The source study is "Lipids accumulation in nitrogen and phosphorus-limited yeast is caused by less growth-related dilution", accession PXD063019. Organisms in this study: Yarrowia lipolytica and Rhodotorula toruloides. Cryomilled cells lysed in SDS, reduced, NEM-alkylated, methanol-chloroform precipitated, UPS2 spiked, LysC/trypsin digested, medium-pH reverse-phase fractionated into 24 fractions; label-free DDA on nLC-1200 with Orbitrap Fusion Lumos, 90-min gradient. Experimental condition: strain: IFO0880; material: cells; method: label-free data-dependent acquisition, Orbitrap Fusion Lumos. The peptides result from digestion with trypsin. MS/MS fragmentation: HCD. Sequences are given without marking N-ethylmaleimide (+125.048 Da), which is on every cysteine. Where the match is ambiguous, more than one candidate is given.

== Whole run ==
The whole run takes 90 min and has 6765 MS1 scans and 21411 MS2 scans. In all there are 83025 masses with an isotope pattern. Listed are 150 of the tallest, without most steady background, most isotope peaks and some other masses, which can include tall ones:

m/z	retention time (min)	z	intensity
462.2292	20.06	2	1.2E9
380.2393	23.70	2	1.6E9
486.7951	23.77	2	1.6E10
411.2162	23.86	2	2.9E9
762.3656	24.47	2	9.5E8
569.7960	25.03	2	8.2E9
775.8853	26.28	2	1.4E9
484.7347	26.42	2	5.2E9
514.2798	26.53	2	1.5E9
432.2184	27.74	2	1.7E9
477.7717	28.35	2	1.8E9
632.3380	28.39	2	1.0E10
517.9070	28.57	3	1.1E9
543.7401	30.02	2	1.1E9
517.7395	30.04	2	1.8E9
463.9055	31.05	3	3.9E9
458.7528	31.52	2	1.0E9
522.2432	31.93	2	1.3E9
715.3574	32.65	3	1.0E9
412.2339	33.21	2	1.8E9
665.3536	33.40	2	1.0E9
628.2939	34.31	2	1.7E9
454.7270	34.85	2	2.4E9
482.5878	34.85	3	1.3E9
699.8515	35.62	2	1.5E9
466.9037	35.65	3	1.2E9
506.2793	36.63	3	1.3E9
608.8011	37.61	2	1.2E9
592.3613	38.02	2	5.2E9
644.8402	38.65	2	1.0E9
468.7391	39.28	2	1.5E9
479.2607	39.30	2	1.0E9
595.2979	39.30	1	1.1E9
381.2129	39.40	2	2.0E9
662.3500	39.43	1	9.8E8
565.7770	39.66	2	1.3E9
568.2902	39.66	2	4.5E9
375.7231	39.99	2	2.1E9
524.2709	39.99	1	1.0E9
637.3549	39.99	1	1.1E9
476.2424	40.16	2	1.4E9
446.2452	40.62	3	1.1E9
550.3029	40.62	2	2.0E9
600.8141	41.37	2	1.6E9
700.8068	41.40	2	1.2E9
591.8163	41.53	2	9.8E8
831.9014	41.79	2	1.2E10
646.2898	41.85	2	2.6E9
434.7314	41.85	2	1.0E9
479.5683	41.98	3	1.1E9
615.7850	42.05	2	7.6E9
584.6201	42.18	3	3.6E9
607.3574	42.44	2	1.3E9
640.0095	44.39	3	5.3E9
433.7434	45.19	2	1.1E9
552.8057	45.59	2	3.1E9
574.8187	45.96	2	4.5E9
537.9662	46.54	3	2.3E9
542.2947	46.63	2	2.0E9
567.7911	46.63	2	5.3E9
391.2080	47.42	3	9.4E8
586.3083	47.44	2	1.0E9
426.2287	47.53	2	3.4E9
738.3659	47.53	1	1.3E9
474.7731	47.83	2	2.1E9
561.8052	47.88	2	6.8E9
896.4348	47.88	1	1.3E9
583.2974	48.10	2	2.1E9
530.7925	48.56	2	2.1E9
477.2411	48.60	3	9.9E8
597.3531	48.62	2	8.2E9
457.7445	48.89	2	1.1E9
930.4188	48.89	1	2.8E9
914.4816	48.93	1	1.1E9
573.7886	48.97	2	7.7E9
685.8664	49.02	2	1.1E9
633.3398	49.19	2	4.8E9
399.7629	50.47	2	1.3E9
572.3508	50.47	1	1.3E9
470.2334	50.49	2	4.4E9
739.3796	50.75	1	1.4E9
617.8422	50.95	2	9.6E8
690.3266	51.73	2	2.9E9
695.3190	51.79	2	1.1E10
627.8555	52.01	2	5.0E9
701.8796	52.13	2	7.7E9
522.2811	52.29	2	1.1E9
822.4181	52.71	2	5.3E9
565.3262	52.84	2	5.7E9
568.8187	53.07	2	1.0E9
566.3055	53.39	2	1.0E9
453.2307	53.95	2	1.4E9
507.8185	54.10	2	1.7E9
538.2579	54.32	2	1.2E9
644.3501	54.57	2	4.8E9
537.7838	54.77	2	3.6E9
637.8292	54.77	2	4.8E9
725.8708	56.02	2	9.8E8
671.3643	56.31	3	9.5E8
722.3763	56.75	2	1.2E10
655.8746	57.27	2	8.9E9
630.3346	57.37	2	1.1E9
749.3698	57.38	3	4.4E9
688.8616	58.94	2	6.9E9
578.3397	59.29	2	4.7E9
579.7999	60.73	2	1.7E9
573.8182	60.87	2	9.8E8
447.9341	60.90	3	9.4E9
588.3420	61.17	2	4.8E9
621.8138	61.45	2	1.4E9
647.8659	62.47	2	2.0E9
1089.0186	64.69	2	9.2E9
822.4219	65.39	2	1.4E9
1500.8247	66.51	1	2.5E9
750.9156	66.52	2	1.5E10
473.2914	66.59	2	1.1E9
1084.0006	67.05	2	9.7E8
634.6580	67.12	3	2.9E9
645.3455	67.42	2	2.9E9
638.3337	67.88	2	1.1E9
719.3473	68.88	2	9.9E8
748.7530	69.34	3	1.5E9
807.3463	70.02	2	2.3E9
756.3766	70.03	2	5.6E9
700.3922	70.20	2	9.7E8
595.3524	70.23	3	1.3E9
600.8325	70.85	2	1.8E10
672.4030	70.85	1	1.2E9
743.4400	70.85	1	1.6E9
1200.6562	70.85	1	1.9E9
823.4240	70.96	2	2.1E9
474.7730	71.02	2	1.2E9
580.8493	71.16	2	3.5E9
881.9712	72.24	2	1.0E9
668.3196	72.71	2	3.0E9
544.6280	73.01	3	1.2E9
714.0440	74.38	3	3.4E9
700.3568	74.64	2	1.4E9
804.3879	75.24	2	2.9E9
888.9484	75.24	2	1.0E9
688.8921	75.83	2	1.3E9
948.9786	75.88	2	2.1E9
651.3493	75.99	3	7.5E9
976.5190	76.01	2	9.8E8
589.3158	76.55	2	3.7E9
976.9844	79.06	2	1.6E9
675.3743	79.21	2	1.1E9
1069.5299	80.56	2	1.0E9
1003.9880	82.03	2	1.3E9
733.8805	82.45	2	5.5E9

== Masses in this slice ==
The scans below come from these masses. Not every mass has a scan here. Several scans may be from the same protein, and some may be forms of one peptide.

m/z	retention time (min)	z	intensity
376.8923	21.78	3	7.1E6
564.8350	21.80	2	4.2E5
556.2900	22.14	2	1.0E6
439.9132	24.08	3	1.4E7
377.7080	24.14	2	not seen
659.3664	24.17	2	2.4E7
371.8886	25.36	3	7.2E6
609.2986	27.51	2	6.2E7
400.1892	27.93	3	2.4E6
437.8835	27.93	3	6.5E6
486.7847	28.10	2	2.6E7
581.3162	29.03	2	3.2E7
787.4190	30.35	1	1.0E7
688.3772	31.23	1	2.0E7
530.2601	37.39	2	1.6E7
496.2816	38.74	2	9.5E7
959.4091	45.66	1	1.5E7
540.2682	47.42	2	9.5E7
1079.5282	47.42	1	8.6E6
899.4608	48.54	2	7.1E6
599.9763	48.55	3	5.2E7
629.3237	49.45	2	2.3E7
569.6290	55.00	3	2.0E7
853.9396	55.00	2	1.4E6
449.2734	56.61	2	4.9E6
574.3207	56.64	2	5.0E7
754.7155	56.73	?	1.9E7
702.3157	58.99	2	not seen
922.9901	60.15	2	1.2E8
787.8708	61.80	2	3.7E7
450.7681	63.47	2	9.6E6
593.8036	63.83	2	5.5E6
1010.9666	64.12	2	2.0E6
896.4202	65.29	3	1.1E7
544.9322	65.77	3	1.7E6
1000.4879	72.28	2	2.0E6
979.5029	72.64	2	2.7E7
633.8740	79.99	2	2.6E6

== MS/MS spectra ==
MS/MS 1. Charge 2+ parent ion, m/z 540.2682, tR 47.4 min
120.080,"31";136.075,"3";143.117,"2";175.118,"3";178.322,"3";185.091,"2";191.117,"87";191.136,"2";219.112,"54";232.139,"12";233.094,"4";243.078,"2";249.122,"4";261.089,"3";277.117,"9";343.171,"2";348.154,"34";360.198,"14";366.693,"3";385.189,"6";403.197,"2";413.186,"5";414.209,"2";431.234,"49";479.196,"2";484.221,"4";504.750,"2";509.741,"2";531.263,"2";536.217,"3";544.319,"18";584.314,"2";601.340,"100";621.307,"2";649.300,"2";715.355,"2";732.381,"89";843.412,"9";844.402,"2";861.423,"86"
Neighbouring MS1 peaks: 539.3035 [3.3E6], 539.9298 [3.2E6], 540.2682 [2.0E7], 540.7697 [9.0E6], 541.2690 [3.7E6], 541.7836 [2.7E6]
ID: AFEMGLAQGR - near certain
Source protein: FGENESH: predicted gene_11.244 protein (FGENESH: predicted gene_11.244, A0A0K3CMI3)
Labelled peaks: {"y6+": 601.340, "y7+": 732.381, "a2+": 191.117, "y8+": 861.423, "b2+": 219.112, "y4+": 431.234, "b3+": 348.154, "imm. F": 120.080, "y5+": 544.319, "y3+": 360.198, "y2+": 232.139, "y8-H2O+": 843.412, "int. FE": 277.117, "int. EM-CO": 233.094, "int. FE-CO": 249.122, "y7++": 366.693, "y1+": 175.118, "b5+": 536.217, "int. EM": 261.089, "y6-NH3+": 584.314, "a6+": 621.307, "y9++": 504.750, "p-H2O++": 531.263, "b4+": 479.196, "y8-NH3+": 844.402, "b6+": 649.300, "y4-NH3+": 414.209, "y3-NH3+": 343.171, "y7-NH3+": 715.355, "int. EM-H2O": 243.078}

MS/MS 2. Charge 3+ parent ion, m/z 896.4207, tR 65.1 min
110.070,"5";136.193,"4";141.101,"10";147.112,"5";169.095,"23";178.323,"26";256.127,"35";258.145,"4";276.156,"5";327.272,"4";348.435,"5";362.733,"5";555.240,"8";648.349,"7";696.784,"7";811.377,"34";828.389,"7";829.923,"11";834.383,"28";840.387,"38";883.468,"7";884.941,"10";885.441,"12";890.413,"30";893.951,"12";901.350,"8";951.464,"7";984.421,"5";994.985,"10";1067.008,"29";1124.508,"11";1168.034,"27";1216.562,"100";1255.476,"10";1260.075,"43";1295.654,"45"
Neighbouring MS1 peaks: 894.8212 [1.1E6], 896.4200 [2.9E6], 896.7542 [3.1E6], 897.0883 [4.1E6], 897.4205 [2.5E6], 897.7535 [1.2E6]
ID: PASPSDGSSDQPEHPTTIYLSMIEK - near certain
Source protein: tRNA intron endonuclease (FGENESH: predicted gene_3.200, A0A0K3CAJ4)
Labelled peaks: {"y22++": 1216.562, "y23++": 1260.075, "y23+++": 840.387, "b3+": 256.127, "y22+++": 811.377, "p-H2O+++": 890.413, "y19++": 1067.008, "y21++": 1168.034, "b2+": 169.095, "y15-NH3++": 885.441, "y15++": 893.951, "y20++": 1124.508, "y14++": 829.923, "y17++": 994.985, "a2+": 141.101, "y15-H2O++": 884.941, "b10+": 901.350, "b6+": 555.240, "y7+": 883.468, "y11++": 648.349, "b14++": 696.784, "y16++": 951.464, "b19++": 984.421, "y1+": 147.112, "y2+": 276.156, "imm. H": 110.070, "y2-H2O+": 258.145}

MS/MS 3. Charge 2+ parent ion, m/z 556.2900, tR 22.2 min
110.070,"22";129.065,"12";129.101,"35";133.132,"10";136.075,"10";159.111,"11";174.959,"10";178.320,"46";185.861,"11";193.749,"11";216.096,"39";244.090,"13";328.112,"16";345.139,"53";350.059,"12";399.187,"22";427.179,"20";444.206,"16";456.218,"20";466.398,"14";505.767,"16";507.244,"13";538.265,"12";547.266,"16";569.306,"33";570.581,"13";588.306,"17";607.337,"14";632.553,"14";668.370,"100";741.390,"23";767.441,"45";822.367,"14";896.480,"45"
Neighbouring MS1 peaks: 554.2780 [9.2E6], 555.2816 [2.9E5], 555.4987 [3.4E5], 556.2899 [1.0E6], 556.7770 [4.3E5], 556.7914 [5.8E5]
ID: TNEVVIN[Deamidated]GHK - very likely
Source protein: Acyl-CoA dehydrogenase/oxidase, N-terminal and middle domain-containing protein (FGENESH: predicted gene_12.305, A0A0K3CKX0)
Labelled peaks: {"y6+": 668.370, "b3+": 345.139, "y8+": 896.480, "y7+": 767.441, "b2+": 216.096, "y1-H2O+": 129.101, "y5+": 569.306, "imm. H": 110.070, "y4+": 456.218, "b4-NH3+": 427.179, "y9++": 505.767, "b3-NH3+": 328.112, "b4+": 444.206, "int. NE": 244.090}

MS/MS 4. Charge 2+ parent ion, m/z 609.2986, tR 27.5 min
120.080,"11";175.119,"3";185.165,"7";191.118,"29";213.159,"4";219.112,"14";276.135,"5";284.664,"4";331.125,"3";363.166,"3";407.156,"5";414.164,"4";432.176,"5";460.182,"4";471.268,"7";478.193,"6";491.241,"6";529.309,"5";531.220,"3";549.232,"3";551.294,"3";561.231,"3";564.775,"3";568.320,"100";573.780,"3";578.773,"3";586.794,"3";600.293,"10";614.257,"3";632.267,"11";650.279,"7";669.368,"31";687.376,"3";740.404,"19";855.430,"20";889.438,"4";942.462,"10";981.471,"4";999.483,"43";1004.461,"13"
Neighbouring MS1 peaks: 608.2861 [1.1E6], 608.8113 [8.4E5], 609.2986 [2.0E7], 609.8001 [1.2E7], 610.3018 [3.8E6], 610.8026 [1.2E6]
ID: AFGSDATPPAQR - near certain
Source protein: FGENESH: predicted gene_11.244 protein (FGENESH: predicted gene_11.244, A0A0K3CMI3)
Labelled peaks: {"y5+": 568.320, "y10+": 999.483, "y6+": 669.368, "a2+": 191.118, "y8+": 855.430, "y7+": 740.404, "b2+": 219.112, "imm. F": 120.080, "b7-H2O+": 632.267, "y9+": 942.462, "p-H2O++": 600.293, "y4+": 471.268, "b7+": 650.279, "b5+": 478.193, "y10-H2O++": 491.241, "b3+": 276.135, "int. FGSD": 407.156, "b5-H2O+": 460.182, "y10-H2O+": 981.471, "y11-H2O++": 564.775, "b4+": 363.166, "b6-H2O+": 531.220, "y11++": 573.780, "int. GSDA": 331.125, "y1+": 175.119, "b6+": 549.232, "y5-NH3+": 551.294}

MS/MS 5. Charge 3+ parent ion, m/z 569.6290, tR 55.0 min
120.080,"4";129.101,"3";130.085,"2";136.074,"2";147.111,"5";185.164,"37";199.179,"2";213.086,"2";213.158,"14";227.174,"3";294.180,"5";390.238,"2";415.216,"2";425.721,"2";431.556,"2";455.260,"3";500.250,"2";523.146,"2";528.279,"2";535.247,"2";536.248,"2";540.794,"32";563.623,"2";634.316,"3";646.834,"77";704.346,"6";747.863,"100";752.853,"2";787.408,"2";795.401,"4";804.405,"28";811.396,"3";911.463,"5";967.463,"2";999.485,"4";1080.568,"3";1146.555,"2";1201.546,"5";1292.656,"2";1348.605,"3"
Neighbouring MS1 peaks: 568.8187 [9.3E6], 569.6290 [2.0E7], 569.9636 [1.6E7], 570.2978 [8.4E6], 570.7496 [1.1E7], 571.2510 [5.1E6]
ID: VLSDPDIRPGEYAFK - near certain
Source protein: Putative phospholipid binding protein (FGENESH: predicted gene_8.412, A0A0K3CNE2)
Labelled peaks: {"y13++": 747.863, "y11++": 646.834, "a2+": 185.164, "y9++": 540.794, "y14++": 804.405, "b2+": 213.158, "y12++": 704.346, "y2+": 294.180, "y1+": 147.111, "y14-H2O++": 795.401, "imm. F": 120.080, "y1-H2O+": 129.101, "y7+": 811.396, "y9+": 1080.568, "p-H2O+++": 563.623, "int. DP": 213.086, "y4+": 528.279, "y1-NH3+": 130.085, "imm. Y": 136.074, "y11+": 1292.656, "b4+": 415.216}

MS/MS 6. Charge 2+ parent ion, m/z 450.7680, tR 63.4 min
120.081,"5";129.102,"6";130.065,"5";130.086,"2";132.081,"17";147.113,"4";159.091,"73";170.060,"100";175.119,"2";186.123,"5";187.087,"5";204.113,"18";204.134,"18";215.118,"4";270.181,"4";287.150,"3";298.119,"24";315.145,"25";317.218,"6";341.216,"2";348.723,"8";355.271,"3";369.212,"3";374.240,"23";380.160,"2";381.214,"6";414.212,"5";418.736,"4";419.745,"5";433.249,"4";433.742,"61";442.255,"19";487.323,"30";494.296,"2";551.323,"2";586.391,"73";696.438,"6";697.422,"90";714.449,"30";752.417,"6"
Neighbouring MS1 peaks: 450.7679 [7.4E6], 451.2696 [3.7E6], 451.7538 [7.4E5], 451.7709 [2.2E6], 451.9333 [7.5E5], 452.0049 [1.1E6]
ID: WQVLGLGK - near certain
Source protein: FGENESH: predicted gene_11.244 protein (FGENESH: predicted gene_11.244, A0A0K3CMI3)
Labelled peaks: {"y7-NH3+": 697.422, "imm. W": 159.091, "y6+": 586.391, "y7+": 714.449, "y5+": 487.323, "b2+": 315.145, "b2-NH3+": 298.119, "y4+": 374.240, "p-NH3++": 442.255, "y2+": 204.134, "y3+": 317.218, "y1-H2O+": 129.102, "b3+": 414.212, "y2-H2O+": 186.123, "int. VLG": 270.181, "y1+": 147.113, "a2+": 287.150, "int. QVL": 341.216, "y1-NH3+": 130.086}

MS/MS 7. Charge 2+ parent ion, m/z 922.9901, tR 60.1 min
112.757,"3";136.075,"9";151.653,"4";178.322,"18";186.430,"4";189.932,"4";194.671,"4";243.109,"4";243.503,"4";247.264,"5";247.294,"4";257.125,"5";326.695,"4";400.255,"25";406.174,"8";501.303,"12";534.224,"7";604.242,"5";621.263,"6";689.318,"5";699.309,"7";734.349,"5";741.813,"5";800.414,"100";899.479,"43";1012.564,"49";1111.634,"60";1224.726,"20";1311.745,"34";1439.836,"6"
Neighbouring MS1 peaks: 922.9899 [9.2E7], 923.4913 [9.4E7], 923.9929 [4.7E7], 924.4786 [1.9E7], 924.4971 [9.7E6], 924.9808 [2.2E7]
ID: YNQQSIVIVPSDTPGVK - near certain
Source protein: Acyl-CoA dehydrogenase/oxidase, N-terminal and middle domain-containing protein (FGENESH: predicted gene_12.305, A0A0K3CKX0)
Labelled peaks: {"y8+": 800.414, "y11+": 1111.634, "y10+": 1012.564, "y9+": 899.479, "y13+": 1311.745, "y4+": 400.255, "y12+": 1224.726, "y5+": 501.303, "imm. Y": 136.075, "b3+": 406.174, "b4+": 534.224, "b5+": 621.263, "y14+": 1439.836, "b6+": 734.349, "int. QQ": 257.125, "b5-NH3+": 604.242, "int. NQ": 243.109}

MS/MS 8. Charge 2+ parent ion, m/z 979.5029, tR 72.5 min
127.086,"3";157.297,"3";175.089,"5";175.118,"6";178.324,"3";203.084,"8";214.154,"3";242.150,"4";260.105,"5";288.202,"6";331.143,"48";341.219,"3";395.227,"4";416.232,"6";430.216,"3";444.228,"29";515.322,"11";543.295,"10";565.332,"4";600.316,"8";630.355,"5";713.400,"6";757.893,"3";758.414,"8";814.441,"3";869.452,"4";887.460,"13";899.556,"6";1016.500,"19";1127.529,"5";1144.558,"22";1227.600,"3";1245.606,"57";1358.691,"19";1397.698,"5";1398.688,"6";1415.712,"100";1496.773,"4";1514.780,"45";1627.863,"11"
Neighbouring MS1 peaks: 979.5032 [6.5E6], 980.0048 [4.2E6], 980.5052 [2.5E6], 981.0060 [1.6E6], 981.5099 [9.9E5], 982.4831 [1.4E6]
ID: AMQIVGLTQEEQDNILR - near certain
Source protein: P-loop containing nucleoside triphosphate hydrolase protein (AAT19DRAFT_15801, A0A2T0A4V6)
Labelled peaks: {"y12+": 1415.712, "y10+": 1245.606, "b3+": 331.143, "y13+": 1514.780, "b4+": 444.228, "y9+": 1144.558, "y8+": 1016.500, "y11+": 1358.691, "y7+": 887.460, "y14+": 1627.863, "b5+": 543.295, "y6+": 758.414, "b2+": 203.084, "b6+": 600.316, "y12-NH3+": 1398.688, "b7+": 713.400, "y1+": 175.118, "a4+": 416.232, "y2+": 288.202, "a2+": 175.089, "int. MQ": 260.105, "y12-H2O+": 1397.698, "y9-NH3+": 1127.529, "y5+": 630.355, "int. QI": 242.150, "y7-H2O+": 869.452, "y13-H2O+": 1496.773, "int. QI-CO": 214.154, "y10-H2O+": 1227.600, "b8+": 814.441, "int. QIV": 341.219, "y13++": 757.893}

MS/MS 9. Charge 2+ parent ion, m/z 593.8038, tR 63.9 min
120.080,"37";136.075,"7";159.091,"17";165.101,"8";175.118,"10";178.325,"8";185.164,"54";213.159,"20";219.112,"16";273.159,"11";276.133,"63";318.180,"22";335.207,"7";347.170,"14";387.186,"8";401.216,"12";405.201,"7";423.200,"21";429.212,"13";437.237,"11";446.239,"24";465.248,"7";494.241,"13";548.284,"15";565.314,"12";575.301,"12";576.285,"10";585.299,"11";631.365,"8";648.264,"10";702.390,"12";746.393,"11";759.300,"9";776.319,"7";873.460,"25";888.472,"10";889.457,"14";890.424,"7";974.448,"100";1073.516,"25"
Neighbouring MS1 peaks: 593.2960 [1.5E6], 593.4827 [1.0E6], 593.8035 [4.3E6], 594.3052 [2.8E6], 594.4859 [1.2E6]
ID: IVCDLIEEK - near certain
Source protein: P-loop containing nucleoside triphosphate hydrolase protein (AAT19DRAFT_15801, A0A2T0A4V6)
Labelled peaks: {"y7+": 974.448, "a2+": 185.164, "y8+": 1073.516, "b2+": 213.159, "y6+": 746.393, "y3-H2O+": 387.186, "y5+": 631.365, "y3+": 405.201}

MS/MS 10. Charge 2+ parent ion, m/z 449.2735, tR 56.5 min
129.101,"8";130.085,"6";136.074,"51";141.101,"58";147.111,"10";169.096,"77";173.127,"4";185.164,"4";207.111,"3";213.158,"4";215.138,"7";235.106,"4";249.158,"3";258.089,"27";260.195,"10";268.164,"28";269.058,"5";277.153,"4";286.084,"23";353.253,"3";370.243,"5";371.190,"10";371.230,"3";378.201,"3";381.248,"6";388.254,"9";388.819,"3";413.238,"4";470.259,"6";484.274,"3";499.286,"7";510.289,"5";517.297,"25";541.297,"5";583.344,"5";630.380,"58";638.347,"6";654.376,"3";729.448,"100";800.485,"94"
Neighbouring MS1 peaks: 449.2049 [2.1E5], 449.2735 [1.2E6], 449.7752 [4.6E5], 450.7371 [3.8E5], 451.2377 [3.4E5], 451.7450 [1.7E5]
ID: PAVIEQLK - near certain
Source protein: Acyl-CoA dehydrogenase/oxidase, N-terminal and middle domain-containing protein (FGENESH: predicted gene_12.305, A0A0K3CKX0)
Labelled peaks: {"y6+": 729.448, "y7+": 800.485, "b2+": 169.096, "y5+": 630.380, "a2+": 141.101, "b3+": 268.164, "y4+": 517.297, "int. IEQ": 371.190, "y2+": 260.195, "y1+": 147.111, "y3+": 388.254, "y1-H2O+": 129.101, "y4-H2O+": 499.286, "int. VIEQ": 470.259, "b4+": 381.248, "b6+": 638.347, "y1-NH3+": 130.085, "y3-H2O+": 370.243, "b5+": 510.289, "int. VI-CO": 185.164, "int. AVIE": 413.238, "int. VI": 213.158, "a4+": 353.253, "y3-NH3+": 371.230, "int. IEQL": 484.274}

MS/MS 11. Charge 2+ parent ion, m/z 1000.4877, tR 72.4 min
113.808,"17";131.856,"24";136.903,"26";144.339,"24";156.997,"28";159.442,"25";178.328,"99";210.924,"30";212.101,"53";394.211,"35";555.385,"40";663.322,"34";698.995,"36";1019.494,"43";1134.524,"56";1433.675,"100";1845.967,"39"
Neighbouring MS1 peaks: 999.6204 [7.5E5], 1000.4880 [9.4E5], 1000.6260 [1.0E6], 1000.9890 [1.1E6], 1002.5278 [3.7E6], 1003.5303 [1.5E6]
ID: NPNLQWLDLQDNTATEK - very likely
Source protein: BY PROTMAP: gi|342320572|gb|EGU12512.1| putative Ran GTPase activator [Rhodotorula glutinis ATCC 204091] (FGENESH: predicted gene_7.25, A0A0K3CDJ9)
Labelled peaks: {"y12+": 1433.675, "y10+": 1134.524, "b2+": 212.101, "y9+": 1019.494, "y6+": 663.322}

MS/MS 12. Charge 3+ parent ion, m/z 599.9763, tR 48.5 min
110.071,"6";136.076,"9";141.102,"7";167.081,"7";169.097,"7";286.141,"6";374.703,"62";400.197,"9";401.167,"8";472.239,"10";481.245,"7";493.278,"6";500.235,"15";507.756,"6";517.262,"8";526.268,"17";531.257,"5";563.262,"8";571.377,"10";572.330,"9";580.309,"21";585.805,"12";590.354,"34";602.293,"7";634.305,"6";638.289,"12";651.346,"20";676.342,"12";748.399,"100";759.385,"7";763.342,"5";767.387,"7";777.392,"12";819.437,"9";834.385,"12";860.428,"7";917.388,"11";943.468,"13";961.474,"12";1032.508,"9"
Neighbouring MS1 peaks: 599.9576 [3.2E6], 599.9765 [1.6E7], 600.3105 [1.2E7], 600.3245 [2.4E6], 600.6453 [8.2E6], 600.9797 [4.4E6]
ID: YVHYLTTTAPASFQAK - near certain
Source protein: FGENESH: predicted gene_11.244 protein (FGENESH: predicted gene_11.244, A0A0K3CMI3)
Labelled peaks: {"y7+": 748.399, "y7++": 374.703, "y5+": 580.309, "y6+": 651.346, "b6+": 777.392, "b5+": 676.342, "b8-H2O+": 961.474, "imm. Y": 136.076, "y8+": 819.437, "b3+": 400.197, "b9-H2O+": 1032.508, "b4+": 563.262, "b6-H2O+": 759.385, "int. AP-CO": 141.102, "int. PASFQA": 602.293, "b7-H2O+": 860.428, "int. AP": 169.097, "b8-H2O++": 481.245, "imm. H": 110.071, "y4+": 493.278, "int. PASFQ": 531.257}

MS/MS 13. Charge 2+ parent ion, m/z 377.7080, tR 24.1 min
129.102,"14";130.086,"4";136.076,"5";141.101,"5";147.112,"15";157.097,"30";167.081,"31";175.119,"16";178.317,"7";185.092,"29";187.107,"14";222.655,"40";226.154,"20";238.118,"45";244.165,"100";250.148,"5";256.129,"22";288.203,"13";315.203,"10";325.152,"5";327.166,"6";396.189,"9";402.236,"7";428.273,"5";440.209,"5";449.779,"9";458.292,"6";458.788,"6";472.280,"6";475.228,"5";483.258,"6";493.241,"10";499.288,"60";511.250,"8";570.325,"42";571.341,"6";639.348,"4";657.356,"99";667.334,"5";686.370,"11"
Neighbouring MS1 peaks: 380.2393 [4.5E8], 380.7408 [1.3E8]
ID: PSAPSAPK - near certain
Source protein: P-loop containing nucleoside triphosphate hydrolase protein (AAT19DRAFT_15801, A0A2T0A4V6)
Labelled peaks: {"y2+": 244.165, "y7+": 657.356, "y5+": 499.288, "b3-H2O+": 238.118, "y6+": 570.325, "b2-H2O+": 167.081, "a2+": 157.097, "b2+": 185.092, "b3+": 256.129, "y2-H2O+": 226.154, "y1+": 147.112, "y1-H2O+": 129.102, "y3+": 315.203, "b6-H2O+": 493.241, "b6+": 511.250, "y4+": 402.236, "a6+": 483.258, "int. APSA": 327.166, "y5++": 250.148, "b5+": 440.209, "y1-NH3+": 130.086, "y7-H2O+": 639.348}

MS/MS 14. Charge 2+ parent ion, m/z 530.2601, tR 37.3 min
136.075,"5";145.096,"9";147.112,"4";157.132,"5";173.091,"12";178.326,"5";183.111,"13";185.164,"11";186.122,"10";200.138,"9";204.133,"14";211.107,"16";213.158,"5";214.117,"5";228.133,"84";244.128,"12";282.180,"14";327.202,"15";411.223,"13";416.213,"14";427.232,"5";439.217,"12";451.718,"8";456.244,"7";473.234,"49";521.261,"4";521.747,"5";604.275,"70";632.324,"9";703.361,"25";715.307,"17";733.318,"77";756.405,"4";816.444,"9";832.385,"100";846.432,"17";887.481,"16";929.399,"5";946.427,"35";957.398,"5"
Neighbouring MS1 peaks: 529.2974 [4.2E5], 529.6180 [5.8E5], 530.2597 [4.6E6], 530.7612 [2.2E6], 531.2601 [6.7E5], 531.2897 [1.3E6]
ID: LNVEMGPDGK - near certain
Source protein: Kinetochore protein Sos7 coiled-coil domain-containing protein (AAT19DRAFT_13076, A0A2T0ADI6)
Labelled peaks: {"y8+": 832.385, "b2+": 228.133, "y7+": 733.318, "y6+": 604.275, "y5+": 473.234, "y9+": 946.427, "y7-H2O+": 715.307, "b2-NH3+": 211.107, "b3+": 327.202, "y2+": 204.133, "y4+": 416.213, "b4-NH3+": 439.217, "y2-H2O+": 186.122, "a2+": 200.138, "b4+": 456.244, "int. NV": 214.117, "p-NH3++": 521.747, "y9-NH3+": 929.399, "y1+": 147.112}
Probably mixed in: TAAIAGDLEAK, 2+, precursor 530.29. Ions: b2+ 173.091, b3+ 244.128, y6+ 632.324, y7+ 703.361, y8+ 816.444, y9+ 887.481

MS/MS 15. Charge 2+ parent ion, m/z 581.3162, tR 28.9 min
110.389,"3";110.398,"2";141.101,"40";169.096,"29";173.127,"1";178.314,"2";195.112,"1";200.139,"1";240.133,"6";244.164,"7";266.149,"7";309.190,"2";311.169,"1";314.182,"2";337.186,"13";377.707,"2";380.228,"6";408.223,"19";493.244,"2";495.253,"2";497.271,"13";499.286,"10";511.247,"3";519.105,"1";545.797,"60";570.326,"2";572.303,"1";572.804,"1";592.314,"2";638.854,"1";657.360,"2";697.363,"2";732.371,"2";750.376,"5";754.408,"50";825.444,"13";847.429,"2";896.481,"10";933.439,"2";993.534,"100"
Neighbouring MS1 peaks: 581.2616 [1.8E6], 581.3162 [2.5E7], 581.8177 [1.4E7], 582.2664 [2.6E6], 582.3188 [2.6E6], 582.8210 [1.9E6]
Against scan 13, this peptide measures about 407.22 Da heavier. Shared peaks include that scan's y2+, y5+, y6+ and y7+. Shifted by that mass: scan 13's b5+ to 847.429 (b10+ here).
ID: APPAAPSAPSAPK - near certain
Source protein: P-loop containing nucleoside triphosphate hydrolase protein (AAT19DRAFT_15801, A0A2T0A4V6)
Labelled peaks: {"y11+": 993.534, "y12++": 545.797, "y8+": 754.408, "a2+": 141.101, "b2+": 169.096, "b5+": 408.223, "y9+": 825.444, "b4+": 337.186, "y11++": 497.271, "y10+": 896.481, "y5+": 499.286, "y2+": 244.164, "b3+": 266.149, "int. PAA": 240.133, "a5+": 380.228, "int. PSAPSA": 511.247, "y7+": 657.360, "b10+": 847.429, "y8++": 377.707, "int. PAAPSA": 495.253, "a4+": 309.190, "y6+": 570.326, "int. PP": 195.112, "p-NH3++": 572.804}

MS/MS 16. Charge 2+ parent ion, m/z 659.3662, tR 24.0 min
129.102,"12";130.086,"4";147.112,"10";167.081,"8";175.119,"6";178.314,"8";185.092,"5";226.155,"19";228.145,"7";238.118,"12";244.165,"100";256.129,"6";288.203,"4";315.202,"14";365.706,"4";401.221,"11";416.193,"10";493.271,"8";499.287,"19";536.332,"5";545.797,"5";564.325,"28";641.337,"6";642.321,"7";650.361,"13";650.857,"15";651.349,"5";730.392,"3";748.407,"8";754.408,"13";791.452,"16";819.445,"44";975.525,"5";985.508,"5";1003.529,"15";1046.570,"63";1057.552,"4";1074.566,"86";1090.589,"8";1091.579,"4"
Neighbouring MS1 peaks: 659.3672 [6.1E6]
Compared with scan 15, this peptide measures about 156.10 Da heavier. Shared peaks include that scan's y2+, y5+, y8+ and y12++. Shifted by that mass: that scan's b5+ to 564.325 (b6+ here), b10+ to 1003.529 (b11+ here).
ID: RAPPAAPSAPSAPK - near certain
Source protein: P-loop containing nucleoside triphosphate hydrolase protein (AAT19DRAFT_15801, A0A2T0A4V6)
Labelled peaks: {"y2+": 244.165, "b12+": 1074.566, "a12+": 1046.570, "b9+": 819.445, "b6+": 564.325, "y2-H2O+": 226.155, "y5+": 499.287, "a9+": 791.452, "p-NH3++": 650.857, "b11+": 1003.529, "y3+": 315.202, "p-H2O++": 650.361, "y8+": 754.408, "y1-H2O+": 129.102, "int. APS-H2O": 238.118, "b9-H2O++": 401.221, "y1+": 147.112, "int. PS-H2O": 167.081, "y12+": 1090.589, "b8+": 748.407, "b2+": 228.145, "int. APS": 256.129, "a6+": 536.332, "y11-H2O+": 975.525, "int. PS": 185.092, "y12++": 545.797, "y1-NH3+": 130.086, "b8-H2O++": 365.706, "b8-H2O+": 730.392}

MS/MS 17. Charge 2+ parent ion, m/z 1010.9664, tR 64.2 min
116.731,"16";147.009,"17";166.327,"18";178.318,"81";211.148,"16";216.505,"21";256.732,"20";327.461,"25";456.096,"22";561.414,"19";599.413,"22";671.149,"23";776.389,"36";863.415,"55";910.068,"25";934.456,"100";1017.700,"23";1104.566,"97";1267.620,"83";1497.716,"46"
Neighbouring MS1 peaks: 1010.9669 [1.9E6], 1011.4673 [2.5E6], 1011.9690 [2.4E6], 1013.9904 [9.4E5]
ID: SSFAMTEYGIASSDATNIR - very likely
Source protein: Acyl-CoA dehydrogenase/oxidase, N-terminal and middle domain-containing protein (FGENESH: predicted gene_12.305, A0A0K3CKX0)
Labelled peaks: {"y9+": 934.456, "y11+": 1104.566, "y12+": 1267.620, "y8+": 863.415, "y14+": 1497.716, "y7+": 776.389}

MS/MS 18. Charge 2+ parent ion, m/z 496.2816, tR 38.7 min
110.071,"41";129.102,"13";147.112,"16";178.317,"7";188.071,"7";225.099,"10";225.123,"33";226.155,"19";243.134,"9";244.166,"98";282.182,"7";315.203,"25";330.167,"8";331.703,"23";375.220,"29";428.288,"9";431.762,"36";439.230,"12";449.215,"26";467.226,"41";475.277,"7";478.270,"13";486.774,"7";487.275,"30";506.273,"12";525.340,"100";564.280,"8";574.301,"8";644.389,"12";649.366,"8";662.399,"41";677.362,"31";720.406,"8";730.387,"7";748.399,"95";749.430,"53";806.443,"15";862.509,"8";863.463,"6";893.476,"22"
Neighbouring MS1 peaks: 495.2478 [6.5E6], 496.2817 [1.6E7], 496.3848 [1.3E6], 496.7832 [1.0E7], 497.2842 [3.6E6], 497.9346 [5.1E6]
ID: [Acetyl]-SLSHPLAPK - near certain
Source protein: tRNA intron endonuclease (FGENESH: predicted gene_3.200, A0A0K3CAJ4)
Labelled peaks: {"y5+": 525.340, "y2+": 244.166, "b7+": 748.399, "y7+": 749.430, "y6+": 662.399, "imm. H": 110.071, "b4+": 467.226, "y8++": 431.762, "b2-H2O+": 225.123, "b6+": 677.362, "p-H2O++": 487.275, "y7++": 375.220, "b4-H2O+": 449.215, "y3+": 315.203, "y6++": 331.703, "y2-H2O+": 226.155, "y1+": 147.112, "y1-H2O+": 129.102, "a4+": 439.230, "int. SH": 225.099, "y4+": 428.288, "b2+": 243.134, "y8+": 862.509, "b3+": 330.167, "a7+": 720.406, "a6+": 649.366, "b5+": 564.280, "int. PLA": 282.182, "b7-H2O+": 730.387}

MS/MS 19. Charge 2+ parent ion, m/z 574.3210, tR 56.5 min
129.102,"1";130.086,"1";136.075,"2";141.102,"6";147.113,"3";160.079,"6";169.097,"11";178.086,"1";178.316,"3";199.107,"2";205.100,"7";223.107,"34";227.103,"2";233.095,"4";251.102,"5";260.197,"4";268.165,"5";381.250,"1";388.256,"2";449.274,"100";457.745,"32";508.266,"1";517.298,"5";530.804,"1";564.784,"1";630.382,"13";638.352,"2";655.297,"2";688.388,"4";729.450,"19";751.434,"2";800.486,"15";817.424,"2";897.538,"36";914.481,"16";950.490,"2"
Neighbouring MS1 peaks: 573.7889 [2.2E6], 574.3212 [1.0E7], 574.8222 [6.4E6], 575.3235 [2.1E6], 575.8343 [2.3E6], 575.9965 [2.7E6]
Relative to scan 10, the neutral mass is about 250.10 Da heavier. Recurring here: scan 10's y1+, y2+, y3+, y4+, y5+, y6+ and y7+.
ID: SYPAVIEQLK - near certain
Source protein: Acyl-CoA dehydrogenase/oxidase, N-terminal and middle domain-containing protein (FGENESH: predicted gene_12.305, A0A0K3CKX0)
Labelled peaks: {"y8++": 449.274, "y8+": 897.538, "a2+": 223.107, "y6+": 729.450, "y7+": 800.486, "y5+": 630.382, "int. PA": 169.097, "int. PA-CO": 141.102, "y4+": 517.298, "int. PAV": 268.165, "b2+": 251.102, "y2+": 260.197, "b2-H2O+": 233.095, "y1+": 147.113, "imm. Y": 136.075, "int. PAVIEQ": 638.352, "y3+": 388.256, "y1-H2O+": 129.102, "y1-NH3+": 130.086, "y9++": 530.804, "int. PAVI": 381.250}

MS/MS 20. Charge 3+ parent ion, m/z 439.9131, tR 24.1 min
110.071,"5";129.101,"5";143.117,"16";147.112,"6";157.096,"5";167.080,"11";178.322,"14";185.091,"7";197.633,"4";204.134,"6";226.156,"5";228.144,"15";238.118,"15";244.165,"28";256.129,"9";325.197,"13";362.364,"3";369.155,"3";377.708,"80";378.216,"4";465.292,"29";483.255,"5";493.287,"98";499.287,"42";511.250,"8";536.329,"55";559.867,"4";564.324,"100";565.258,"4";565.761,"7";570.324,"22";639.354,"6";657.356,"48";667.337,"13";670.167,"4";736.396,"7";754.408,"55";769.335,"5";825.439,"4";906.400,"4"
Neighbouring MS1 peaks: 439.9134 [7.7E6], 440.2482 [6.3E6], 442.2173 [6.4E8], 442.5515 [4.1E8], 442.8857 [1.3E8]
The same neutral mass as scan 16, at another charge and at about the same time. The peaks in common include scan 16's b2+, b6+, y1+, y2+, y5+ and y8+.
ID: RAPPAAPSAPSAPK - near certain
Source protein: P-loop containing nucleoside triphosphate hydrolase protein (AAT19DRAFT_15801, A0A2T0A4V6)
Labelled peaks: {"b6+": 564.324, "b5+": 493.287, "y8++": 377.708, "a6+": 536.329, "y8+": 754.408, "y7+": 657.356, "y5+": 499.287, "a5+": 465.292, "y2+": 244.165, "y6+": 570.324, "b2+": 228.144, "int. APS-H2O": 238.118, "b3+": 325.197, "int. PS-H2O": 167.080, "int. APS": 256.129, "int. PSAPSA": 511.250, "int. PS": 185.091, "y8-H2O+": 736.396, "y1+": 147.112, "int. PS-CO": 157.096, "y1-H2O+": 129.101, "y2-H2O+": 226.156, "y9+": 825.439}

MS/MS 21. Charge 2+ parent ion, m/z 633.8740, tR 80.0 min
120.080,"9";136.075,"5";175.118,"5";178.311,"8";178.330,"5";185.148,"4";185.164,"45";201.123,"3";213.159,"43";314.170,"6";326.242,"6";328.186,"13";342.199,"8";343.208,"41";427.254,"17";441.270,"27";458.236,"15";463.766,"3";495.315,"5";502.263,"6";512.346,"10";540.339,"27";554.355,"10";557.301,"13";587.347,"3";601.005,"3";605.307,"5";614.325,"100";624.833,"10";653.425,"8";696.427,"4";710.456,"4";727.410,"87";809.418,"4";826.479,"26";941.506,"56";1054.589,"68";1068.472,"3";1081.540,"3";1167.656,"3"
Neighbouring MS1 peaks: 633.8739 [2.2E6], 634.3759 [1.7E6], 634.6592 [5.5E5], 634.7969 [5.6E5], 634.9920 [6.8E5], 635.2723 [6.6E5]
ID: VLLDVLGVDPAR - near certain
Source protein: Probable methionine--tRNA ligase, mitochondrial (FGENESH: predicted gene_7.383, A0A0K3CHM2)
Labelled peaks: {"y6+": 614.325, "y7+": 727.410, "y10+": 1054.589, "y9+": 941.506, "a2+": 185.164, "b2+": 213.159, "y3+": 343.208, "b4+": 441.270, "b5+": 540.339, "y8+": 826.479, "y4+": 458.236, "y5+": 557.301, "int. LDV": 328.186, "a5+": 512.346, "b6+": 653.425, "b3+": 326.242, "y1+": 175.118}

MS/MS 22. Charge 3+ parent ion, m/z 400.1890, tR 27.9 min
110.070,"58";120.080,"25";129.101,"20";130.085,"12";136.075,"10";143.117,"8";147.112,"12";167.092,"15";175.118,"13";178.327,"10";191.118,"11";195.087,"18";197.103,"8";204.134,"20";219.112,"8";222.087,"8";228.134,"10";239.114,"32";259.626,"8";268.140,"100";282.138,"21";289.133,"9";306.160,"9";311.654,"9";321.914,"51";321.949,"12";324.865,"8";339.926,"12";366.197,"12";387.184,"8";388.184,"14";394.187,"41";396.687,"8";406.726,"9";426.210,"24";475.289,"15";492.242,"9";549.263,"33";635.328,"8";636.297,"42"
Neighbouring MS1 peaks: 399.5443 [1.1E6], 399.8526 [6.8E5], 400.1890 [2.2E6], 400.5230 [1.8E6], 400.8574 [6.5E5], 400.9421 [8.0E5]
ID: GRPDHSGWMR - near certain
Source protein: Putative phospholipid binding protein (FGENESH: predicted gene_8.412, A0A0K3CNE2)
Labelled peaks: {"imm. H": 110.070, "y5+": 636.297, "p-H2O+++": 394.187, "y4+": 549.263, "b4+": 426.210, "b5++": 282.138, "y1+": 175.118, "y3+": 492.242, "y2+": 306.160, "y2-NH3+": 289.133, "b2-NH3+": 197.103, "y6++": 387.184}

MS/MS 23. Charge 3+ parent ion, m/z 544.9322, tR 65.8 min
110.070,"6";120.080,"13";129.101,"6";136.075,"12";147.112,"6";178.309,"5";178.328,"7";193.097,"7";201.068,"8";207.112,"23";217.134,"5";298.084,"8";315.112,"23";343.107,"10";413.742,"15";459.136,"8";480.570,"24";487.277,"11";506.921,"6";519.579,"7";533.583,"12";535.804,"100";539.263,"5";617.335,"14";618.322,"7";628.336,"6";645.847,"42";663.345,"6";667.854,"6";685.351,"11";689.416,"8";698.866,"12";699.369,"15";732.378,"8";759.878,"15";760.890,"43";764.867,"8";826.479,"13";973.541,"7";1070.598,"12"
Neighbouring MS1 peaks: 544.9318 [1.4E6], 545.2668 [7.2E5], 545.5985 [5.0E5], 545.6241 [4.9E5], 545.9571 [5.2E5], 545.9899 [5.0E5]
ID: NCGYPFHLQISTK - near certain
Source protein: BY PROTMAP: gi|342319153|gb|EGU11103.1| VHS domain-containing protein [Rhodotorula glutinis ATCC 204091] (FGENESH: predicted gene_10.309, A0A0K3CQX8)
Labelled peaks: {"y9++": 535.804, "y11++": 645.847, "a2+": 315.112, "y12++": 759.878, "y7++": 413.742, "y10++": 617.335, "imm. F": 120.080, "y7+": 826.479, "imm. Y": 136.075, "y9+": 1070.598, "y8++": 487.277, "b2+": 343.107, "y6+": 689.416, "y8+": 973.541, "imm. H": 110.070, "y1+": 147.112, "y12+++": 506.921, "y1-H2O+": 129.101, "p-NH3+++": 539.263}

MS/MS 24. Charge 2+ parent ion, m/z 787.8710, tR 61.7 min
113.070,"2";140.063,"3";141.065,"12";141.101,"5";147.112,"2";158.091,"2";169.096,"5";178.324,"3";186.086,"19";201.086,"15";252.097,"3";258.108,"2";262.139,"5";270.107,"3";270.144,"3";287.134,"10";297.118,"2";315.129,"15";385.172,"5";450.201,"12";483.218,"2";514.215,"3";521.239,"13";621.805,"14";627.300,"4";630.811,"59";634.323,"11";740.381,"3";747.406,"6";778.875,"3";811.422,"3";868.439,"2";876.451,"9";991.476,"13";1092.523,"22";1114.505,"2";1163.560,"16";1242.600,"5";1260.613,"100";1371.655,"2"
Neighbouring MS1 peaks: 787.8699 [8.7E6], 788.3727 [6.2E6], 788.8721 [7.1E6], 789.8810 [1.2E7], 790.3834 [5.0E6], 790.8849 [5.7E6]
ID: GGAEPATDELLAGMDK - near certain
Source protein: Cwf18 pre-mRNA splicing factor-domain containing protein (FGENESH: predicted gene_7.186, A0A0K3CHC8)
Labelled peaks: {"y12+": 1260.613, "y12++": 630.811, "y10+": 1092.523, "b3+": 186.086, "y11+": 1163.560, "int. AE": 201.086, "b4+": 315.129, "y12-H2O++": 621.805, "y9+": 991.476, "y5+": 521.239, "y4+": 450.201, "y6+": 634.323, "a4+": 287.134, "y8+": 876.451, "y7+": 747.406, "int. PA": 169.096, "y2+": 262.139, "y12-H2O+": 1242.600, "int. PA-CO": 141.101, "int. PATD": 385.172, "int. PATDEL": 627.300, "int. PAT": 270.144, "int. PATDE": 514.215, "a3+": 158.091, "y1+": 147.112, "b6+": 483.218, "y13-H2O+": 1371.655, "int. GAE": 258.108, "b4-H2O+": 297.118}

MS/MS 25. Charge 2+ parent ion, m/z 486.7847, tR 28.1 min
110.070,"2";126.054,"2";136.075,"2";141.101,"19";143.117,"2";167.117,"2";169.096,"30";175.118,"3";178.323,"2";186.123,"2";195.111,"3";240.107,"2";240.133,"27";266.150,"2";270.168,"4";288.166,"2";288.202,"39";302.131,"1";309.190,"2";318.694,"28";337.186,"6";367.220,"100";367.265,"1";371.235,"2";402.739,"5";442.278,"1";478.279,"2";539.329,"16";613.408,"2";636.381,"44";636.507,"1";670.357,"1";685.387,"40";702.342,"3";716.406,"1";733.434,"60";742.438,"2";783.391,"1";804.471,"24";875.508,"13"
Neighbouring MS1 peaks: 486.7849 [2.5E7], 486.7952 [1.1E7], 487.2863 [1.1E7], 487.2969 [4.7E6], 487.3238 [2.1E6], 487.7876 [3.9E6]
ID: PAAPPPAPVR - near certain
Source protein: P-loop containing nucleoside triphosphate hydrolase protein (AAT19DRAFT_15801, A0A2T0A4V6)
Labelled peaks: {"y7++": 367.220, "y7+": 733.434, "y6+": 636.381, "b2+": 169.096, "y6++": 318.694, "b3+": 240.133, "y8+": 804.471, "a2+": 141.101, "y5+": 539.329, "y9+": 875.508, "b4+": 337.186, "y8++": 402.739, "y5++": 270.168, "y1+": 175.118, "int. PP": 195.111, "y3+": 371.235, "int. APP": 266.150, "int. PP-CO": 167.117, "a4+": 309.190, "y7-NH3+": 716.406, "y4+": 442.278}

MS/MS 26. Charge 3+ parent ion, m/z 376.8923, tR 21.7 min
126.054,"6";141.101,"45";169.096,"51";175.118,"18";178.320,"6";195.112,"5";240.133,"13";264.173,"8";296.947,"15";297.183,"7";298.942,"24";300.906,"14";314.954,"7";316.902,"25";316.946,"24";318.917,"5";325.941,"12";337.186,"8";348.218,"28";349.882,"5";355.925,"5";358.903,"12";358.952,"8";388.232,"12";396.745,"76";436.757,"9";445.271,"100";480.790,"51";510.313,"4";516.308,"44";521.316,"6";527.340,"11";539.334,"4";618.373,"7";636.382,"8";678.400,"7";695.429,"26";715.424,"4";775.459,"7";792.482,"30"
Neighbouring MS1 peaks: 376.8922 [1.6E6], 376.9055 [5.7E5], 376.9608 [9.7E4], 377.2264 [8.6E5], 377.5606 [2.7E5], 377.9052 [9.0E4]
Compared with scan 25, this peptide measures about 156.10 Da heavier. Recurring here: that scan's b2+, b3+, b4+ and y1+. Shifted by that mass, divided by the ion's charge: that scan's y3+ to 527.340 (y4+ here), y5+ to 695.429 (y6+ here), y5++ to 348.218 (y6++ here), y6+ to 792.482 (y7+ here), y6++ to 396.745 (y7++ here).
ID: PAAPPPAPVRR - near certain
Source protein: P-loop containing nucleoside triphosphate hydrolase protein (AAT19DRAFT_15801, A0A2T0A4V6)
Labelled peaks: {"y8++": 445.271, "y7++": 396.745, "y9++": 480.790, "b2+": 169.096, "a2+": 141.101, "y10++": 516.308, "y7+": 792.482, "y6++": 348.218, "y6+": 695.429, "y1+": 175.118, "b3+": 240.133, "y7-NH3++": 388.232, "y4+": 527.340, "y8-NH3++": 436.757, "y4++": 264.173, "b4+": 337.186, "int. PPAPVR": 618.373, "y8+++": 297.183, "y6-NH3+": 678.400, "y7-NH3+": 775.459, "int. PAPVR": 521.316, "int. PP": 195.112, "y4-NH3+": 510.313}

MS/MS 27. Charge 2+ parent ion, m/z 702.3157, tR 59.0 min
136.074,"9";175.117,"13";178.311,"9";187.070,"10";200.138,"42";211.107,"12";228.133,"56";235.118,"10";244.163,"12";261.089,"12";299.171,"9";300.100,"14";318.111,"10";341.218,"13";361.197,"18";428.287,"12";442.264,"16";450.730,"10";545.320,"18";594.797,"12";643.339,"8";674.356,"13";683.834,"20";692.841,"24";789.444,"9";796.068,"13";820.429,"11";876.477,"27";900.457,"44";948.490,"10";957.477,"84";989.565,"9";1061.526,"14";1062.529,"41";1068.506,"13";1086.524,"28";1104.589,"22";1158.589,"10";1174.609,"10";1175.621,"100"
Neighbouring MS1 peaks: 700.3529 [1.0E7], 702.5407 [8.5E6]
ID: EGMEGPEEAIWR - near certain
Source protein: FGENESH: predicted gene_11.244 protein (FGENESH: predicted gene_11.244, A0A0K3CMI3)
Labelled peaks: {"y8+": 957.477, "y7+": 900.457, "y9+": 1086.524, "y4+": 545.320, "y2+": 361.197, "b3-H2O+": 300.100, "y1+": 175.117, "y5+": 674.356, "y9-H2O+": 1068.506, "b2+": 187.070, "b3+": 318.111, "y7++": 450.730}

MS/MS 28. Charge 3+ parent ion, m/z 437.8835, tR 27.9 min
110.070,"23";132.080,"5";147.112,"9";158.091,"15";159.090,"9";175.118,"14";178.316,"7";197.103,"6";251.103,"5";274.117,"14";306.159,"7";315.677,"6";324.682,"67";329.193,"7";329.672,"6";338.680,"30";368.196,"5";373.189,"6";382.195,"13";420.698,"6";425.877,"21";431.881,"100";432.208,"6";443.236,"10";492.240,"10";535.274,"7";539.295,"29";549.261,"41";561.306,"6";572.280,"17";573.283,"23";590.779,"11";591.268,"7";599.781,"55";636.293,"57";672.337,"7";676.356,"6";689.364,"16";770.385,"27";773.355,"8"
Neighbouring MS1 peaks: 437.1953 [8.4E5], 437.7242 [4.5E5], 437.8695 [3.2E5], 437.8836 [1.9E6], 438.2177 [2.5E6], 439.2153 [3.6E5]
Compared with scan 22, the neutral mass is about 113.08 Da heavier. The two peak together, so the shorter may have broken off the longer in the ion source. Shared peaks include scan 22's y1+, y2+, y3+, y4+ and y5+. Moved by the same mass, divided by the ion's charge: scan 22's b4+ to 539.295 (b5+ here), b5++ to 338.680 (b6++ here).
ID: IGRPDHSGWMR - near certain
Source protein: Putative phospholipid binding protein (FGENESH: predicted gene_8.412, A0A0K3CNE2)
Labelled peaks: {"p-H2O+++": 431.881, "y5+": 636.293, "y10++": 599.781, "y4+": 549.261, "b6++": 338.680, "b5+": 539.295, "imm. H": 110.070, "y1-NH3+": 158.091, "y1+": 175.118, "b7++": 382.195, "y10-H2O++": 590.779, "y3+": 492.240, "imm. W": 159.090, "y6+": 773.355, "y2+": 306.159, "y10-NH3++": 591.268, "b6-H2O++": 329.672, "b7-H2O++": 373.189, "b6+": 676.356, "p-NH3+++": 432.208}

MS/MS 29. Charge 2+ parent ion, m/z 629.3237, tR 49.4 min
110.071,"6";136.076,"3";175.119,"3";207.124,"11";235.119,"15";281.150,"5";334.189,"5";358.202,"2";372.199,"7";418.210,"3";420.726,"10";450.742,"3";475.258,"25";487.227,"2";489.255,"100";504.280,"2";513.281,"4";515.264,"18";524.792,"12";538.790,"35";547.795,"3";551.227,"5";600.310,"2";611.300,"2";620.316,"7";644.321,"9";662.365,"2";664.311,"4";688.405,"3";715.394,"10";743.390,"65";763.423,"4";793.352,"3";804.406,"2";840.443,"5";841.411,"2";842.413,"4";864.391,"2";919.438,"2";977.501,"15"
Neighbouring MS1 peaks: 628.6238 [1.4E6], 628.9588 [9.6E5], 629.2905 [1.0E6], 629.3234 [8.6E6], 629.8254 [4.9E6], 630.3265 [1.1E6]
ID: NRLEMVPHVY - near certain
Source protein: P-loop containing nucleoside triphosphate hydrolase protein (AAT19DRAFT_15801, A0A2T0A4V6)
Labelled peaks: {"b8++": 489.255, "b6+": 743.390, "b9++": 538.790, "y4+": 515.264, "b8+": 977.501, "int. PH": 235.119, "int. PH-CO": 207.124, "b7++": 420.726, "a6+": 715.394, "b5+": 644.321, "p-H2O++": 620.316, "b6++": 372.199, "imm. H": 110.071, "y2+": 281.150, "int. VPH": 334.189, "b7+": 840.443, "b4+": 513.281, "y3+": 418.210, "imm. Y": 136.076}

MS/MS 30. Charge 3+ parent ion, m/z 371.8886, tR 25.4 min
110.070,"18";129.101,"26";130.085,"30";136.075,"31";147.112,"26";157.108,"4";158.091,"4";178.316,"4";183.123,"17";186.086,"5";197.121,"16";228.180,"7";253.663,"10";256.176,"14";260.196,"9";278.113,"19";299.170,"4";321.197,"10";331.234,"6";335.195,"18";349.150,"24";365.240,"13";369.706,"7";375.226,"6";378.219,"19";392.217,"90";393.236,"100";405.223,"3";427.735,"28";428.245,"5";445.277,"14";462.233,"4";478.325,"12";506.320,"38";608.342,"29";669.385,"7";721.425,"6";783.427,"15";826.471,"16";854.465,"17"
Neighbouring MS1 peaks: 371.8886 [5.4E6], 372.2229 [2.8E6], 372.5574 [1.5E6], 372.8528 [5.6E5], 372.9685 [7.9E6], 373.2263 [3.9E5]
ID: RVHIYNAIK - near certain
Source protein: Putative phospholipid binding protein (FGENESH: predicted gene_8.412, A0A0K3CNE2)
Labelled peaks: {"b3+": 393.236, "b6++": 392.217, "b4+": 506.320, "imm. Y": 136.075, "y1-NH3+": 130.085, "y5+": 608.342, "b7++": 427.735, "y1+": 147.112, "y1-H2O+": 129.101, "int. YNA": 349.150, "int. YN": 278.113, "b5++": 335.195, "imm. H": 110.070, "b7+": 854.465, "a7+": 826.471, "b3++": 197.121, "b6+": 783.427, "b2+": 256.176, "y4+": 445.277, "a3+": 365.240, "a4+": 478.325, "b4++": 253.663, "y2+": 260.196, "b5+": 669.385, "a2+": 228.180, "y3+": 331.234, "y6+": 721.425, "b3-H2O+": 375.226, "int. NA": 186.086, "int. NAI": 299.170, "int. NA-CO": 158.091, "int. IYNA": 462.233}

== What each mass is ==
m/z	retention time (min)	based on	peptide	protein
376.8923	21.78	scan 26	PAAPPPAPVRR	P-loop containing nucleoside triphosphate hydrolase protein (A0A2T0A4V6)
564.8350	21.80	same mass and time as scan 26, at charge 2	PAAPPPAPVRR	P-loop containing nucleoside triphosphate hydrolase protein (A0A2T0A4V6)
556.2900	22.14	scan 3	TNEVVIN[Deamidated]GHK	Acyl-CoA dehydrogenase/oxidase, N-terminal and middle domain-containing protein (A0A0K3CKX0)
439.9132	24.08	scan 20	RAPPAAPSAPSAPK	P-loop containing nucleoside triphosphate hydrolase protein (A0A2T0A4V6)
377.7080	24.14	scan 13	PSAPSAPK	P-loop containing nucleoside triphosphate hydrolase protein (A0A2T0A4V6)
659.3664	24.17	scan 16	RAPPAAPSAPSAPK	P-loop containing nucleoside triphosphate hydrolase protein (A0A2T0A4V6)
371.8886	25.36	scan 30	RVHIYNAIK	Putative phospholipid binding protein (A0A0K3CNE2)
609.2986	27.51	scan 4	AFGSDATPPAQR	FGENESH: predicted gene_11.244 protein (A0A0K3CMI3)
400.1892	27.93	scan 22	GRPDHSGWMR	Putative phospholipid binding protein (A0A0K3CNE2)
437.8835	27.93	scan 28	IGRPDHSGWMR	Putative phospholipid binding protein (A0A0K3CNE2)
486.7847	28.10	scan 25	PAAPPPAPVR	P-loop containing nucleoside triphosphate hydrolase protein (A0A2T0A4V6)
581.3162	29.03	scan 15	APPAAPSAPSAPK	P-loop containing nucleoside triphosphate hydrolase protein (A0A2T0A4V6)
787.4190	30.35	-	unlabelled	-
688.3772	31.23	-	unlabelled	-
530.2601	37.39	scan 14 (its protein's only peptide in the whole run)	LNVEMGPDGK	Kinetochore protein Sos7 coiled-coil domain-containing protein (A0A2T0ADI6) (rests on one peptide)
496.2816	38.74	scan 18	[Acetyl]-SLSHPLAPK	tRNA intron endonuclease (A0A0K3CAJ4)
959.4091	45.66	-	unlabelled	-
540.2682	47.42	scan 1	AFEMGLAQGR	FGENESH: predicted gene_11.244 protein (A0A0K3CMI3)
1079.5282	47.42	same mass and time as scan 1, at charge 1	AFEMGLAQGR	FGENESH: predicted gene_11.244 protein (A0A0K3CMI3)
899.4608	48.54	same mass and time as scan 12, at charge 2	YVHYLTTTAPASFQAK	FGENESH: predicted gene_11.244 protein (A0A0K3CMI3)
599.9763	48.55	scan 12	YVHYLTTTAPASFQAK	FGENESH: predicted gene_11.244 protein (A0A0K3CMI3)
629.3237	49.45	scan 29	NRLEMVPHVY	P-loop containing nucleoside triphosphate hydrolase protein (A0A2T0A4V6)
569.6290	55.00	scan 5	VLSDPDIRPGEYAFK	Putative phospholipid binding protein (A0A0K3CNE2)
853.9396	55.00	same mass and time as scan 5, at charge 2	VLSDPDIRPGEYAFK	Putative phospholipid binding protein (A0A0K3CNE2)
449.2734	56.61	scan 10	PAVIEQLK	Acyl-CoA dehydrogenase/oxidase, N-terminal and middle domain-containing protein (A0A0K3CKX0)
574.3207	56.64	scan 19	SYPAVIEQLK	Acyl-CoA dehydrogenase/oxidase, N-terminal and middle domain-containing protein (A0A0K3CKX0)
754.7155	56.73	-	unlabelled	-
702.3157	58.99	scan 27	EGMEGPEEAIWR	FGENESH: predicted gene_11.244 protein (A0A0K3CMI3)
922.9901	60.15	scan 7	YNQQSIVIVPSDTPGVK	Acyl-CoA dehydrogenase/oxidase, N-terminal and middle domain-containing protein (A0A0K3CKX0)
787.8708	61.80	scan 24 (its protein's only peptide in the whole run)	GGAEPATDELLAGMDK	Cwf18 pre-mRNA splicing factor-domain containing protein (A0A0K3CHC8) (rests on one peptide)
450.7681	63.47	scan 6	WQVLGLGK	FGENESH: predicted gene_11.244 protein (A0A0K3CMI3)
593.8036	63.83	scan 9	IVCDLIEEK	P-loop containing nucleoside triphosphate hydrolase protein (A0A2T0A4V6)
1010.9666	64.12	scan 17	SSFAMTEYGIASSDATNIR	Acyl-CoA dehydrogenase/oxidase, N-terminal and middle domain-containing protein (A0A0K3CKX0)
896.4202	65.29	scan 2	PASPSDGSSDQPEHPTTIYLSMIEK	tRNA intron endonuclease (A0A0K3CAJ4)
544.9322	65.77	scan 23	NCGYPFHLQISTK	BY PROTMAP: gi|342319153|gb|EGU11103.1| VHS domain-containing protein [Rhodotorula glutinis ATCC 204091] (A0A0K3CQX8)
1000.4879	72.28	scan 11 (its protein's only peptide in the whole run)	NPNLQWLDLQDNTATEK	BY PROTMAP: gi|342320572|gb|EGU12512.1| putative Ran GTPase activator [Rhodotorula glutinis ATCC 204091] (A0A0K3CDJ9) (rests on one peptide)
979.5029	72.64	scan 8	AMQIVGLTQEEQDNILR	P-loop containing nucleoside triphosphate hydrolase protein (A0A2T0A4V6)
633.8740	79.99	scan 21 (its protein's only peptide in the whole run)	VLLDVLGVDPAR	Probable methionine--tRNA ligase, mitochondrial (A0A0K3CHM2) (rests on one peptide)

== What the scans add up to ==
- Scans 1, 4, 6, 12 and 27: 5 peptides of FGENESH: predicted gene_11.244 protein (FGENESH: predicted gene_11.244, A0A0K3CMI3). These scans cover residues 35-44, 183-194, 211-218, 489-500 and 598-613 of its 891 residues.
- Scans 2 and 18: 2 peptides of tRNA intron endonuclease (FGENESH: predicted gene_3.200, A0A0K3CAJ4). These scans cover residues 2-10 and 104-128 of its 149 residues.
- Scans 3, 7, 10, 17 and 19: 5 peptides of Acyl-CoA dehydrogenase/oxidase, N-terminal and middle domain-containing protein (FGENESH: predicted gene_12.305, A0A0K3CKX0). These scans cover residues 63-72, 156-174, 183-192 and 219-235 of its 457 residues.
- Scans 5, 22, 28 and 30: 4 peptides of Putative phospholipid binding protein (FGENESH: predicted gene_8.412, A0A0K3CNE2). These scans cover residues 659-667, 988-998 and 1041-1055 of its 1354 residues.
- Scans 8, 9, 13, 15, 16, 20, 25, 26 and 29: 8 peptides of P-loop containing nucleoside triphosphate hydrolase protein (AAT19DRAFT_15801, A0A2T0A4V6). These scans cover residues 106-115, 290-306, 477-485 and 1130-1153 of its 1392 residues.